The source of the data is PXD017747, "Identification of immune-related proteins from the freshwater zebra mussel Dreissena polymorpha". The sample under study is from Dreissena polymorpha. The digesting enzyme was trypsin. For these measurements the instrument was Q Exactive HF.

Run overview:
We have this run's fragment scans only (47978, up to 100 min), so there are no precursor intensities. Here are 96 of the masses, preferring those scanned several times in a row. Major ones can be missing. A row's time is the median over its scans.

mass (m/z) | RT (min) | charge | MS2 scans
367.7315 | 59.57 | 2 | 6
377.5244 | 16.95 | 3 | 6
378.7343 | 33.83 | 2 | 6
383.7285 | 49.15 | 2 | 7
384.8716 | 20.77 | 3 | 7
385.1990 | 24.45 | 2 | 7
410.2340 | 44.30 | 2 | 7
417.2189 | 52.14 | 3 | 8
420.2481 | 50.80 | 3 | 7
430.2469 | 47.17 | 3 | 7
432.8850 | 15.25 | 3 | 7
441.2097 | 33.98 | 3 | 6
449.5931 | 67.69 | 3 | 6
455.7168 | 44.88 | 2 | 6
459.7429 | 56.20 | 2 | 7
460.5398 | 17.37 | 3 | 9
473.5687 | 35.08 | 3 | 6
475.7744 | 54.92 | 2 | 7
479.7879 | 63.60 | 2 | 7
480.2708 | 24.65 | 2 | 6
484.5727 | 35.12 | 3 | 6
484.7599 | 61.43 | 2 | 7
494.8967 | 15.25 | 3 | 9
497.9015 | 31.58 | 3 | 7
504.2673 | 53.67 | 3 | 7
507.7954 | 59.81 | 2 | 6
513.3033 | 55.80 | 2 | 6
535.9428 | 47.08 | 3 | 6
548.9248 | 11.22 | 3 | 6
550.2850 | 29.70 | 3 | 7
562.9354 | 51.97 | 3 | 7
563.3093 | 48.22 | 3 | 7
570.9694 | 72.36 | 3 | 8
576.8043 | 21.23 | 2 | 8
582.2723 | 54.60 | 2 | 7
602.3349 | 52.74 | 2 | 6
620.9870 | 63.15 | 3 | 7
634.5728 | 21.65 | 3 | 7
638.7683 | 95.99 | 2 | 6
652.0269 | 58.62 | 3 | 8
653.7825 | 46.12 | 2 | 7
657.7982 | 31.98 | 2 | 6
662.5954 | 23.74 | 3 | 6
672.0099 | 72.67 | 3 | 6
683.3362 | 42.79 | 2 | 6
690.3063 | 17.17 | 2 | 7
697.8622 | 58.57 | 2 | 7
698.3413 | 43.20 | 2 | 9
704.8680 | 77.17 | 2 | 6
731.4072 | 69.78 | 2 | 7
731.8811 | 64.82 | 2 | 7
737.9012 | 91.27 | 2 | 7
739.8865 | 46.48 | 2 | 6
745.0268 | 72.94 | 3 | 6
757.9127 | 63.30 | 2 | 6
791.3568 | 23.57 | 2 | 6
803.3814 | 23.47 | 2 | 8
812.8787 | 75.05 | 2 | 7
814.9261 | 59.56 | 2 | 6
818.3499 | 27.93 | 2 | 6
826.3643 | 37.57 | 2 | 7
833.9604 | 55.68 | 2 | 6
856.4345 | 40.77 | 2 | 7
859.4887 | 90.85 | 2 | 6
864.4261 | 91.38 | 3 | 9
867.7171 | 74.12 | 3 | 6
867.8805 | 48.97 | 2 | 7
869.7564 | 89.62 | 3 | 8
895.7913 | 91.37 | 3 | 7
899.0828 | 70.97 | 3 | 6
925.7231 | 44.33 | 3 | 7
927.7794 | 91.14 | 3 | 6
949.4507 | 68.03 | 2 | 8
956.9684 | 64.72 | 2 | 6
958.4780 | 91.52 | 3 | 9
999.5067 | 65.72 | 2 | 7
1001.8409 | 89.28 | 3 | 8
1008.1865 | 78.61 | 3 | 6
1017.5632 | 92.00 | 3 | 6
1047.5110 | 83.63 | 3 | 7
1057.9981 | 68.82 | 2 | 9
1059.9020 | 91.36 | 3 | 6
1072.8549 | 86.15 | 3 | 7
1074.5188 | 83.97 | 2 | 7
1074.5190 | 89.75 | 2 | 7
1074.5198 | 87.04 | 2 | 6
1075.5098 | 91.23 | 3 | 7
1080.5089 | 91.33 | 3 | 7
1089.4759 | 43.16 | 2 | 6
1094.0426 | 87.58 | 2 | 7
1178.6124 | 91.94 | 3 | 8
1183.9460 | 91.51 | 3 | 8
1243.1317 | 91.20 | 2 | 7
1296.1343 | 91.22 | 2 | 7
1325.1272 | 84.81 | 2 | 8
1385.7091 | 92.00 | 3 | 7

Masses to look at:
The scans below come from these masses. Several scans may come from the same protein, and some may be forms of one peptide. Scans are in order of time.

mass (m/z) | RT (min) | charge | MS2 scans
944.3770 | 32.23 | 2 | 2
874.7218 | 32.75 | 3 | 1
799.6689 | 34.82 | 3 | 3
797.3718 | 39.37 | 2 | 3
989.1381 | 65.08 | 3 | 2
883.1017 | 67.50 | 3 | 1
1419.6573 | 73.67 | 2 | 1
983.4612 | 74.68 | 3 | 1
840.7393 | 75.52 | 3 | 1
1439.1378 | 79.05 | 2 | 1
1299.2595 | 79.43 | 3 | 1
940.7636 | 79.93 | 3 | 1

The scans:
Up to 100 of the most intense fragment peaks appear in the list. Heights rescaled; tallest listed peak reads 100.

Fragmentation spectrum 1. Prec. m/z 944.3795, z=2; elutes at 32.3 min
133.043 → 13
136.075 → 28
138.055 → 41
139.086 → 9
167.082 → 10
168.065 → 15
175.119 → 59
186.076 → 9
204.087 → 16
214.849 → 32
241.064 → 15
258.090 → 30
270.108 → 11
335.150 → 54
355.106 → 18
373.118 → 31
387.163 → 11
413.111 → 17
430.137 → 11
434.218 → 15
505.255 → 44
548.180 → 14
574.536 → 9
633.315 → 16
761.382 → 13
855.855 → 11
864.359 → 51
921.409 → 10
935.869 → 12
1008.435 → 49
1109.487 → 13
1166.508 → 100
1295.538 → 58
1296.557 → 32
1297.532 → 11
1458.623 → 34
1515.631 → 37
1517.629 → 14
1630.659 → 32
Fragment ions: 175.119 is y1, 335.150 is y2, 434.218 is y3, 505.255 is y4, 633.315 is y5, 761.382 is y6, 921.409 is y7, 1008.435 is y8, 1109.487 is y9, 1166.508 is y10, 1295.538 is y11, 1458.623 is y12, 1515.631 is y13, 1630.659 is y14, 864.359 is y15++, 258.090 is b2, 373.118 is b3, 430.137 is b4, 855.855 is y15-NH3++, 355.106 is b3-H2O, 413.111 is b4-NH3, 133.043 is a1, 935.869 is precursor-NH3++, 270.108 is int PN[+0.9840]G, 136.075 is imm(Y)
Possible sequences:
  C[+57.0215]PN[+0.9840]GYEGTSC[+57.0215]QQAVC[+57.0215]R | 0.99
Protein: EGF-like domain-containing protein (DPMN_152491, A0A9D4J7Z3)

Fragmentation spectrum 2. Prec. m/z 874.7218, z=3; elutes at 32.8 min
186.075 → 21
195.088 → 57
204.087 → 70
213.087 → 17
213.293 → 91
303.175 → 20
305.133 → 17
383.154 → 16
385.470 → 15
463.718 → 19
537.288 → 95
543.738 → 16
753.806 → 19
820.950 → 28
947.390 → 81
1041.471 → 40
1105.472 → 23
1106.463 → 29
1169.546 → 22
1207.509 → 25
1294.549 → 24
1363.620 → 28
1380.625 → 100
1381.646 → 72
Fragment ions: 303.175 is y2, 537.288 is y4, 1041.471 is y8, 1169.546 is y10, 1380.625 is y12, 195.088 is b2, 1363.620 is y12-NH3, 305.133 is b3-H2O
Possible sequences:
  HGQSLM[+15.9949]FHC[+57.0215]QPNGANFNEPHQR | 0.90
Protein: EGF-like domain-containing protein (DPMN_152491, A0A9D4J7Z3)

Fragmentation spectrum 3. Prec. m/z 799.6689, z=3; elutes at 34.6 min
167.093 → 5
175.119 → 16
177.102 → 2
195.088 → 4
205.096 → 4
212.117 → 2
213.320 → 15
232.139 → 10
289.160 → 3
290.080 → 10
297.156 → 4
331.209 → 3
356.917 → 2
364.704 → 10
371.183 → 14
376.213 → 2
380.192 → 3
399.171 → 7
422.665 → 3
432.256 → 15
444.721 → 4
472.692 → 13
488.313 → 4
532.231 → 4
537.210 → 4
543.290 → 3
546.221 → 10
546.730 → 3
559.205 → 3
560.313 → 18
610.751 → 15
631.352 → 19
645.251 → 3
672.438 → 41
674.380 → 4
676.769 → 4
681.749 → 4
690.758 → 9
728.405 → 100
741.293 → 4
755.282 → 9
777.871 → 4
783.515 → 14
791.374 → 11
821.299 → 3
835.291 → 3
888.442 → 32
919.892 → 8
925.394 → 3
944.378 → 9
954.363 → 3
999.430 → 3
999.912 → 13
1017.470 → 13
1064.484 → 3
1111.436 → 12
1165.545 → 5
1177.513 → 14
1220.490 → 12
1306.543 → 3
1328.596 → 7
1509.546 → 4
Fragment ions: 175.119 is y1, 232.139 is y2, 331.209 is y3, 432.256 is y4, 560.313 is y5, 631.352 is y6, 728.405 is y7, 364.704 is y7++, 888.442 is y8, 444.721 is y8++, 1017.470 is y9, 1177.513 is y10, 1306.543 is y11, 919.892 is y15++, 999.912 is y16++, 205.096 is b2, 399.171 is b4, 559.205 is b5, 944.378 is b8, 472.692 is b8++, 546.221 is b9++, 1220.490 is b10, 610.751 is b10++, 690.758 is b11++, 1509.546 is b12, 755.282 is b12++, 835.291 is b13++, 543.290 is y5-NH3, 681.749 is b11-H2O++, 177.102 is a2, 371.183 is a4, 167.093 is int GH-CO, 195.088 is int GH, 290.080 is int EC[+57.0215], 297.156 is int PAQ
Possible sequences:
  FGGHC[+57.0215]NRDFEC[+57.0215]EC[+57.0215]PAQTVGR | 0.99
Protein: EGF-like domain-containing protein (DPMN_152491, A0A9D4J7Z3)

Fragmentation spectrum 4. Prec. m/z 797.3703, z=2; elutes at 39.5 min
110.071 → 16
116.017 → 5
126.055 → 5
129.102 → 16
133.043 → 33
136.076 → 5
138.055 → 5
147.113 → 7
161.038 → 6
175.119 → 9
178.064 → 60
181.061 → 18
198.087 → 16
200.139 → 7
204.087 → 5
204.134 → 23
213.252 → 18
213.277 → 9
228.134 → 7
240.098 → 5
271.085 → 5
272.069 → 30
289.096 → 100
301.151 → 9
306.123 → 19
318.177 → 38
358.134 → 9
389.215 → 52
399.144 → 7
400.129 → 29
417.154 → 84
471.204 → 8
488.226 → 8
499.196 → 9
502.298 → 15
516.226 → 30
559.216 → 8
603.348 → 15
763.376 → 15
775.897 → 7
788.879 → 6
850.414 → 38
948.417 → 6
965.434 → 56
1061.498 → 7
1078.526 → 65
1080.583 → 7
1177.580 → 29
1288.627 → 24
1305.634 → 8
Fragment ions: 147.113 is y1, 204.134 is y2, 318.177 is y3, 389.215 is y4, 502.298 is y5, 603.348 is y6, 763.376 is y7, 850.414 is y8, 965.434 is y9, 1078.526 is y10, 1177.580 is y11, 1305.634 is y12, 289.096 is b2, 417.154 is b3, 516.226 is b4, 129.102 is y1-H2O, 301.151 is y3-NH3, 948.417 is y9-NH3, 1061.498 is y10-NH3, 1288.627 is y12-NH3, 271.085 is b2-H2O, 272.069 is b2-NH3, 399.144 is b3-H2O, 400.129 is b3-NH3, 499.196 is b4-NH3, 133.043 is a1, 488.226 is a4, 200.139 is int QV-CO, 228.134 is int QV
Possible sequences:
  C[+57.0215]QQVIDSC[+57.0215]TIANGK | 0.99
Protein: EGF-like domain-containing protein (DPMN_152491, A0A9D4J7Z3)

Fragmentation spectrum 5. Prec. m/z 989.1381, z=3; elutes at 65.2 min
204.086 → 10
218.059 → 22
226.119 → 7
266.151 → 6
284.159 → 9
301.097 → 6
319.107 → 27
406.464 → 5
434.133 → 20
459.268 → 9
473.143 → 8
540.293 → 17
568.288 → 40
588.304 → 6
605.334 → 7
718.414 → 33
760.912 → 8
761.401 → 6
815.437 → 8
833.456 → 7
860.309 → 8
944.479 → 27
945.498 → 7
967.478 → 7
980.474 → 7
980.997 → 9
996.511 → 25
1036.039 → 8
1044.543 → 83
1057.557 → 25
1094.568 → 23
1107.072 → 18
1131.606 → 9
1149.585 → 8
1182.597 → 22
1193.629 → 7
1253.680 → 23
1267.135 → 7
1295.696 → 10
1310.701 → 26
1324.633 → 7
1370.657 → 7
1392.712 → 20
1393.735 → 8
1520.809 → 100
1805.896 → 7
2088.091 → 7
Fragment ions: 605.334 is y5, 718.414 is y6, 833.456 is y7, 996.511 is y8, 1182.597 is y10, 1295.696 is y11, 1520.809 is y13, 760.912 is y13++, 2088.091 is y18, 1044.543 is y18++, 218.059 is b2, 319.107 is b3, 434.133 is b4, 588.304 is y5-NH3, 815.437 is y7-H2O, 1036.039 is y18-NH3++, 1149.585 is y20-NH3++, 301.097 is b3-H2O, 473.143 is b5-H2O, 860.309 is b8-H2O, 226.119 is int PQ, 266.151 is int VPS-H2O, 284.159 is int VPS, 568.288 is int PSVFH
Possible sequences:
  C[+57.0215]GTDGC[+57.0215]QVPSVFHPQLSVYDISSQRK | 0.90
Protein: EGF-like domain-containing protein (DPMN_152491, A0A9D4J7Z3)

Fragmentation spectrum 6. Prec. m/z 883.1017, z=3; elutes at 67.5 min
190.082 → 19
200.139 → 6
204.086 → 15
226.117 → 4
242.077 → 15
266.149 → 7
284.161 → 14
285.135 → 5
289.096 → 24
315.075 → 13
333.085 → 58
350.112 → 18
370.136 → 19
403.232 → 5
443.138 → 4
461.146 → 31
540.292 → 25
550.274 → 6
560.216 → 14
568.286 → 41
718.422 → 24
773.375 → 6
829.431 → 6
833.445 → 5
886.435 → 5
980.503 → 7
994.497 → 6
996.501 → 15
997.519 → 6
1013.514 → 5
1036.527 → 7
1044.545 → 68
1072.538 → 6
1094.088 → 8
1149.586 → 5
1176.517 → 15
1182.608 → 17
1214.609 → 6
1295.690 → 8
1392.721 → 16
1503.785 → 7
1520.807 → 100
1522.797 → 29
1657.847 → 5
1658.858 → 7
Compared with scan 5, this peptide measures about 318.11 Da lighter. Shared peaks include that scan's y6, y7, y8, y10, y11, y13 and y18++.
Fragment ions: 718.422 is y6, 833.445 is y7, 996.501 is y8, 1182.608 is y10, 1295.690 is y11, 1520.807 is y13, 1657.847 is y14, 829.431 is y14++, 1044.545 is y18++, 1094.088 is y19++, 333.085 is b3, 461.146 is b4, 560.216 is b5, 1503.785 is y13-NH3, 1149.586 is y20-NH3++, 315.075 is b3-H2O, 443.138 is b4-H2O, 226.117 is int PQ, 266.149 is int VPS-H2O, 284.161 is int VPS, 285.135 is int FH, 289.096 is int C[+57.0215]Q, 568.286 is int PSVFH, 1658.858 is y14 isotope
Possible sequences:
  DGC[+57.0215]QVPSVFHPQLSVYDISSQRK | 0.90
Protein: EGF-like domain-containing protein (DPMN_152491, A0A9D4J7Z3)

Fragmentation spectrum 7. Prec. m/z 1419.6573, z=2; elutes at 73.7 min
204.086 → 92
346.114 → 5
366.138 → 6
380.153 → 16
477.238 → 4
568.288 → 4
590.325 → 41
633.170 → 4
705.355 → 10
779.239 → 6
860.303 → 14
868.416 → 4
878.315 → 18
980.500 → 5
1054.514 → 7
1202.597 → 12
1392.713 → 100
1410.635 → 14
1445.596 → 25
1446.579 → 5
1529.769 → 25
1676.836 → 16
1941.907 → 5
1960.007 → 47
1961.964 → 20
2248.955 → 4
Fragment ions: 477.238 is y4, 590.325 is y5, 705.355 is y6, 868.416 is y7, 1054.514 is y9, 1392.713 is y12, 1529.769 is y13, 1676.836 is y14, 1960.007 is y17, 980.500 is y17++, 1202.597 is y21++, 779.239 is b7, 878.315 is b8, 1445.596 is b13, 633.170 is b6-H2O, 860.303 is b8-H2O, 1410.635 is precursor-NH3++, 568.288 is int PSVFH
Possible sequences:
  C[+57.0215]GTDGC[+57.0215]QVPSVFHPQLSVYDISSQR isolated at M+1 | 0.90
Protein: EGF-like domain-containing protein (DPMN_152491, A0A9D4J7Z3)

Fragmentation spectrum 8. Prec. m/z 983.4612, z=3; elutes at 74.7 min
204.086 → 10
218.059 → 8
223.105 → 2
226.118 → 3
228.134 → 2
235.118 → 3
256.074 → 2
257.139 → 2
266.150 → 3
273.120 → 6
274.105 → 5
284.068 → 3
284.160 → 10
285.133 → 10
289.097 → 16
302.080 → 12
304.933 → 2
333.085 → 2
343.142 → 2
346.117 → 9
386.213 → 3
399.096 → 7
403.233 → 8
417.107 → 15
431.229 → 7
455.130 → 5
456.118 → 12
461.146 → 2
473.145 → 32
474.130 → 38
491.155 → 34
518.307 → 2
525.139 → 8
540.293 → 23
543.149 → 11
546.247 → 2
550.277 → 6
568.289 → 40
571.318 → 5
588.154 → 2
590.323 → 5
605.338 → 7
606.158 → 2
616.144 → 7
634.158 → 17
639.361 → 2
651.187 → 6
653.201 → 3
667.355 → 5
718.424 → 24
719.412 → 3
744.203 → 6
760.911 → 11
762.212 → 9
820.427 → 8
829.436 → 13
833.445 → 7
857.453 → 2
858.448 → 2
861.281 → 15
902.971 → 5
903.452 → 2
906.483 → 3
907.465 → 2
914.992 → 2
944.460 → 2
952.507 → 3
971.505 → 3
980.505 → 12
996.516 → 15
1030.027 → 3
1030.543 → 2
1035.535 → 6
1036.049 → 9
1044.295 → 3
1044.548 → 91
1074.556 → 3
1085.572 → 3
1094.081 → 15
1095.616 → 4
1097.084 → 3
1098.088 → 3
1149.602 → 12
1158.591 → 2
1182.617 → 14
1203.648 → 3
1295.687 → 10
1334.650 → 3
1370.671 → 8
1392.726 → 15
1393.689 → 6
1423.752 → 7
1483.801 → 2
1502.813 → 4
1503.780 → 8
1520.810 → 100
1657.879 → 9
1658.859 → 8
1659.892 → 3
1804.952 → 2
Fragment ions: -
Possible sequences: no peptide assigned

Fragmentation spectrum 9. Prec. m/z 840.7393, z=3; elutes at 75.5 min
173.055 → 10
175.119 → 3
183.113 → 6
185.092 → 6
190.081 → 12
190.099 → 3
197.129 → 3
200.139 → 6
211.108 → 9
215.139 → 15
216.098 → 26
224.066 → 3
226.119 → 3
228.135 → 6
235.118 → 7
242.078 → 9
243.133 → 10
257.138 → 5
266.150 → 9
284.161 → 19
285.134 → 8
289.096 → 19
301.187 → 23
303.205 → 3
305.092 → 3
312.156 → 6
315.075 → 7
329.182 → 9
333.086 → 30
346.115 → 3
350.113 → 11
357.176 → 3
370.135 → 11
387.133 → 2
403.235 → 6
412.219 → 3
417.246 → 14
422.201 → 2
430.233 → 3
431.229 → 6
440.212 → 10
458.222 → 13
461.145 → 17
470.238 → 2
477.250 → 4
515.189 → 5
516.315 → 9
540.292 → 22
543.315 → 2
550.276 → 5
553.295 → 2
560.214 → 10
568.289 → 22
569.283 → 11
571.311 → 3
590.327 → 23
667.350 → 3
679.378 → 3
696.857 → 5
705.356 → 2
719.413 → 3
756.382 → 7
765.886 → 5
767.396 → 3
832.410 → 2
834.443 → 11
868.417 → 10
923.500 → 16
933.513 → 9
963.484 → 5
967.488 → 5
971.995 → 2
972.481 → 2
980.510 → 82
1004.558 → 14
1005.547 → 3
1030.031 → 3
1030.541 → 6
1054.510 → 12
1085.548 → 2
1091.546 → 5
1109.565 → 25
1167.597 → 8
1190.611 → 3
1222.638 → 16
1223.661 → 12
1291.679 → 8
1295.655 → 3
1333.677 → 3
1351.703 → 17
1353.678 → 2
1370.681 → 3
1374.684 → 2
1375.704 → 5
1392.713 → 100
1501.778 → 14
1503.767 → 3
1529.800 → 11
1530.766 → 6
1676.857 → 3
Fragment ions: 175.119 is y1, 477.250 is y4, 590.327 is y5, 705.356 is y6, 868.417 is y7, 967.488 is y8, 1054.510 is y9, 1167.597 is y10, 1295.655 is y11, 1392.713 is y12, 696.857 is y12++, 1529.800 is y13, 1676.857 is y14, 980.510 is y17++, 1030.031 is y18++, 173.055 is b2, 333.086 is b3, 461.145 is b4, 560.214 is b5, 1374.684 is y12-H2O, 1375.704 is y12-NH3, 756.382 is y13-H2O++, 971.995 is y17-NH3++, 1085.548 is y19-NH3++, 315.075 is b3-H2O, 305.092 is a3, 266.150 is int VPS-H2O, 284.161 is int VPS, 329.182 is int QLS, 412.219 is int QVPS, 431.229 is int PSVF, 568.289 is int PSVFH, 1030.541 is y18++ isotope
Possible sequences:
  DGC[+57.0215]QVPSVFHPQLSVYDISSQR isolated at M+1 | 0.99
Protein: EGF-like domain-containing protein (DPMN_152491, A0A9D4J7Z3)

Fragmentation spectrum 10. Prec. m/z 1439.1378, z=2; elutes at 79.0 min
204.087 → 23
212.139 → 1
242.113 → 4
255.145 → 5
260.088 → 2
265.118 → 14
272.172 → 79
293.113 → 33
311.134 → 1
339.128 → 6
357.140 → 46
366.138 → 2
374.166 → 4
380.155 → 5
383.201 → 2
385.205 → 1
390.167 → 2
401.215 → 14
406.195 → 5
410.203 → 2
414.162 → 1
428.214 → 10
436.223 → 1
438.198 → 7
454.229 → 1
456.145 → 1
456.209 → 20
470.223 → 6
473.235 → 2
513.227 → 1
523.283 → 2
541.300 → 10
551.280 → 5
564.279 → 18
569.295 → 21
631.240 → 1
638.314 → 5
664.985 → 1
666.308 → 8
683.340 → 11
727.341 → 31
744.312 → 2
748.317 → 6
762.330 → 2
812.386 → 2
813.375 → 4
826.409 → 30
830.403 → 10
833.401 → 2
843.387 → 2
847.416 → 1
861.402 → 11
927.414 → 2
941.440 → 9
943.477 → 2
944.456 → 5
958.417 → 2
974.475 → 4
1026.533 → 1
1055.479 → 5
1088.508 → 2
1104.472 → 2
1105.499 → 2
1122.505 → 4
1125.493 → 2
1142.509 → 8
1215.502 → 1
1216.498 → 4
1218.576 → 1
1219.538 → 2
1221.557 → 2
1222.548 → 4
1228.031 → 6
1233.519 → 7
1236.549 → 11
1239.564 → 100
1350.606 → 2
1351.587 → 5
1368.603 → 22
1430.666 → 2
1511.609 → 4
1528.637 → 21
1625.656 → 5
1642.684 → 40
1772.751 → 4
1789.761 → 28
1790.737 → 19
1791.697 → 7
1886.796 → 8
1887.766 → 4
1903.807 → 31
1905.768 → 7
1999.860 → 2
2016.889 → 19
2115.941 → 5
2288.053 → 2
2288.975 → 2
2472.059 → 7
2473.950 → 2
Fragment ions: 272.172 is y2, 401.215 is y3, 564.279 is y4, 727.341 is y5, 826.409 is y6, 941.440 is y7, 1055.479 is y8, 1142.509 is y9, 1239.564 is y10, 1368.603 is y11, 1528.637 is y12, 1642.684 is y13, 1789.761 is y14, 1903.807 is y15, 2016.889 is y16, 2115.941 is y17, 2472.059 is y21, 1236.549 is y21++, 293.113 is b2, 406.195 is b3, 762.330 is b7, 861.402 is b8, 974.475 is b9, 255.145 is y2-NH3, 383.201 is y3-H2O, 1125.493 is y9-NH3, 1221.557 is y10-H2O, 1222.548 is y10-NH3, 1350.606 is y11-H2O, 1351.587 is y11-NH3, 1511.609 is y12-NH3, 1625.656 is y13-NH3, 1999.860 is y16-NH3, 1228.031 is y21-NH3++, 744.312 is b7-H2O, 843.387 is b8-H2O, 1218.576 is b11-NH3, 265.118 is a2, 833.401 is a8, 242.113 is int PSG, 260.088 is int SGD, 357.140 is int PSGD, 385.205 is int GDVL, 390.167 is int YEP, 414.162 is int PSND, 456.209 is int PSGDV, 513.227 is int PSNDV, 569.295 is int PSGDVL
Possible sequences:
  YEIPSGDVLNFNC[+57.0215]EPSNDVYYEPR | 0.99
Protein: EGF-like domain-containing protein (DPMN_152491, A0A9D4J7Z3)

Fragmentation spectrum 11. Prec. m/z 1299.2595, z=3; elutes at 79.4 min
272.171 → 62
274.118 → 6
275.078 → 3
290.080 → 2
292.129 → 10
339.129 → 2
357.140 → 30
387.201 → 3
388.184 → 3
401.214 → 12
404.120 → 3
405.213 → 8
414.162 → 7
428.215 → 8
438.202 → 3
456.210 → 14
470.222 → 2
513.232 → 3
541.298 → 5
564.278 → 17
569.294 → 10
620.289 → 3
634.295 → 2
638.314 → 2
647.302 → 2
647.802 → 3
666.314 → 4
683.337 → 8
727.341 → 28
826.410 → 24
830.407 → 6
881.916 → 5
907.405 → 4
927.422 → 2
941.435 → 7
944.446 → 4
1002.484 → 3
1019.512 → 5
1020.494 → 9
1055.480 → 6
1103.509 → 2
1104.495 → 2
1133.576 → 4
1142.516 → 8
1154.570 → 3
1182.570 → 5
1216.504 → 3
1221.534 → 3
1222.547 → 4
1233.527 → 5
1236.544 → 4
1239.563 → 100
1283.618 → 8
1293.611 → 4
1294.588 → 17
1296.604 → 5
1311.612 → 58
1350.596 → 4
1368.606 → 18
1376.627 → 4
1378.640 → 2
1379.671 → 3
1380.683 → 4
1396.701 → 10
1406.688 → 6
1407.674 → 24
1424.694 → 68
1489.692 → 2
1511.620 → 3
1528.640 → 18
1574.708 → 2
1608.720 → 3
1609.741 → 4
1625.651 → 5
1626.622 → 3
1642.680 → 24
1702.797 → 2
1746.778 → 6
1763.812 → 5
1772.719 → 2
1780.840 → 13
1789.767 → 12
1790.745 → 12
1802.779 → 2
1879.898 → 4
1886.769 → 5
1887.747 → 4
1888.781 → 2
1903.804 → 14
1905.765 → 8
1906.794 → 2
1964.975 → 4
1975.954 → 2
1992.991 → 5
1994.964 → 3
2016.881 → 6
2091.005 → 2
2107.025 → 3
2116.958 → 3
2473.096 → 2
Compared with scan 10, this peptide measures about 1018.50 Da heavier. Recurring here: scan 10's y9, y10, y11, y12, y13, y15, y16 and y21++. Moved by the same mass: that scan's b2 to 1311.612 (b10 here), b3 to 1424.694 (b11 here), b7 to 1780.840 (b15 here), b8 to 1879.898 (b16 here), b9 to 1992.991 (b17 here).
Fragment ions: 272.171 is y2, 401.214 is y3, 564.278 is y4, 727.341 is y5, 826.410 is y6, 941.435 is y7, 1055.480 is y8, 1142.516 is y9, 1239.563 is y10, 620.289 is y10++, 1368.606 is y11, 1528.640 is y12, 1642.680 is y13, 1903.804 is y15, 2016.881 is y16, 1236.544 is y21++, 1609.741 is y27++, 292.129 is b2, 405.213 is b3, 1019.512 is b8, 1182.570 is b9, 1311.612 is b10, 1424.694 is b11, 1780.840 is b15, 1879.898 is b16, 1992.991 is b17, 2107.025 is b18, 1222.547 is y10-NH3, 1350.596 is y11-H2O, 1511.620 is y12-NH3, 1625.651 is y13-NH3, 1772.719 is y14-NH3, 1886.769 is y15-NH3, 274.118 is b2-H2O, 387.201 is b3-H2O, 388.184 is b3-NH3, 1002.484 is b8-NH3, 1293.611 is b10-H2O, 1294.588 is b10-NH3, 647.302 is b10-H2O++, 647.802 is b10-NH3++, 1406.688 is b11-H2O, 1407.674 is b11-NH3, 1763.812 is b15-NH3, 881.916 is b15-H2O++, 1975.954 is b17-NH3, 1154.570 is a9, 1283.618 is a10, 1396.701 is a11, 1964.975 is a17, 290.080 is int C[+57.0215]E, 357.140 is int PSGD, 404.120 is int NC[+57.0215]E, 414.162 is int PSND, 456.210 is int PSGDV, 513.232 is int PSNDV, 569.294 is int PSGDVL
Possible sequences:
  QYISWANRYEIPSGDVLNFNC[+57.0215]EPSNDVYYEPR | 0.99
Protein: EGF-like domain-containing protein (DPMN_152491, A0A9D4J7Z3)

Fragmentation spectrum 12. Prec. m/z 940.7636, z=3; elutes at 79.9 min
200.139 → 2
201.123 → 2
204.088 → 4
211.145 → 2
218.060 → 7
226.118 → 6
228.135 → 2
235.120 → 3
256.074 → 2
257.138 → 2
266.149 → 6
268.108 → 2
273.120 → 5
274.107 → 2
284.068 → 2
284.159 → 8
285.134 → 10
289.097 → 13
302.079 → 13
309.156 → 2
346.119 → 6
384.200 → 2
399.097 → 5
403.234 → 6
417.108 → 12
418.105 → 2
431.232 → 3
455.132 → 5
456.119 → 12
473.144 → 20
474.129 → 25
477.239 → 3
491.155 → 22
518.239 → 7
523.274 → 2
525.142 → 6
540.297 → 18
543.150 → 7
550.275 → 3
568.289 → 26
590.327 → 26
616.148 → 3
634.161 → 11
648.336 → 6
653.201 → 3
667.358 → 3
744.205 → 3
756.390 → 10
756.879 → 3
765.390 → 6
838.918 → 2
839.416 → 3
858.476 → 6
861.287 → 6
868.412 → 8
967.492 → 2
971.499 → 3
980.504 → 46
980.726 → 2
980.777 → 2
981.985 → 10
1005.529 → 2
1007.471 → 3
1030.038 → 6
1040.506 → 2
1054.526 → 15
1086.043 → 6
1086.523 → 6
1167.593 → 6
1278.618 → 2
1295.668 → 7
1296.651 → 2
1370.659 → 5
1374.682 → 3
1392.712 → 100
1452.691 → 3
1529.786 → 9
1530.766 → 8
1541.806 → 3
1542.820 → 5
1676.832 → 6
Fragment ions: 477.239 is y4, 590.327 is y5, 868.412 is y7, 967.492 is y8, 1054.526 is y9, 1167.593 is y10, 1295.668 is y11, 648.336 is y11++, 1392.712 is y12, 1529.786 is y13, 765.390 is y13++, 1676.832 is y14, 838.918 is y14++, 980.504 is y17++, 1030.038 is y18++, 302.079 is b3, 417.108 is b4, 474.129 is b5, 634.161 is b6, 861.287 is b8, 1278.618 is y11-NH3, 1374.682 is y12-H2O, 756.390 is y13-H2O++, 756.879 is y13-NH3++, 971.499 is y17-H2O++, 284.068 is b3-H2O, 399.097 is b4-H2O, 456.119 is b5-H2O, 616.148 is b6-H2O, 744.205 is b7-H2O, 200.139 is int QV-CO, 201.123 is int LS, 218.060 is int GC[+57.0215], 226.118 is int PQ, 228.135 is int QV, 235.120 is int HP, 257.138 is int FH-CO, 266.149 is int VPS-H2O, 284.159 is int VPS, 285.134 is int FH, 289.097 is int C[+57.0215]Q, 346.119 is int GC[+57.0215]Q, 431.232 is int PSVF, 568.289 is int PSVFH, 839.416 is y14++ isotope
Possible sequences:
  C[+39.9949]GTDGC[+57.0215]QVPSVFHPQLSVYDISSQR | 0.70
  anything else | 0.30
Protein: EGF-like domain-containing protein (DPMN_152491, A0A9D4J7Z3), if the peptide is right

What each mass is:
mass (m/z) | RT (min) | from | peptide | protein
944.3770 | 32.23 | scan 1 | C[+57.0215]PN[+0.9840]GYEGTSC[+57.0215]QQAVC[+57.0215]R | EGF-like domain-containing protein (A0A9D4J7Z3)
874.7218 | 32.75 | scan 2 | HGQSLM[+15.9949]FHC[+57.0215]QPNGANFNEPHQR | EGF-like domain-containing protein (A0A9D4J7Z3)
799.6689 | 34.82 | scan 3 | FGGHC[+57.0215]NRDFEC[+57.0215]EC[+57.0215]PAQTVGR | EGF-like domain-containing protein (A0A9D4J7Z3)
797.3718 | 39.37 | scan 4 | C[+57.0215]QQVIDSC[+57.0215]TIANGK | EGF-like domain-containing protein (A0A9D4J7Z3)
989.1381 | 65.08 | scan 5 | C[+57.0215]GTDGC[+57.0215]QVPSVFHPQLSVYDISSQRK | EGF-like domain-containing protein (A0A9D4J7Z3)
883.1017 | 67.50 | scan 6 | DGC[+57.0215]QVPSVFHPQLSVYDISSQRK | EGF-like domain-containing protein (A0A9D4J7Z3)
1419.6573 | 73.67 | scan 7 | C[+57.0215]GTDGC[+57.0215]QVPSVFHPQLSVYDISSQR isolated at M+1 | EGF-like domain-containing protein (A0A9D4J7Z3)
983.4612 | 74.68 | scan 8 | unassigned | -
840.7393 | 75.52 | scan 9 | DGC[+57.0215]QVPSVFHPQLSVYDISSQR isolated at M+1 | EGF-like domain-containing protein (A0A9D4J7Z3)
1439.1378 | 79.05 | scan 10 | YEIPSGDVLNFNC[+57.0215]EPSNDVYYEPR | EGF-like domain-containing protein (A0A9D4J7Z3)
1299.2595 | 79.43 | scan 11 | QYISWANRYEIPSGDVLNFNC[+57.0215]EPSNDVYYEPR | EGF-like domain-containing protein (A0A9D4J7Z3)
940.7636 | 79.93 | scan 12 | C[+39.9949]GTDGC[+57.0215]QVPSVFHPQLSVYDISSQR (uncertain) | EGF-like domain-containing protein (A0A9D4J7Z3), if the peptide is right

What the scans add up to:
- Scans 1, 2, 3, 4, 5, 6, 7, 9, 10 and 11: 10 peptides of EGF-like domain-containing protein (DPMN_152491, A0A9D4J7Z3). These scans cover residues 160-185, 260-279, 403-434, 555-570, 596-609 and 695-716 of its 800 residues. Scan 12 may belong here too.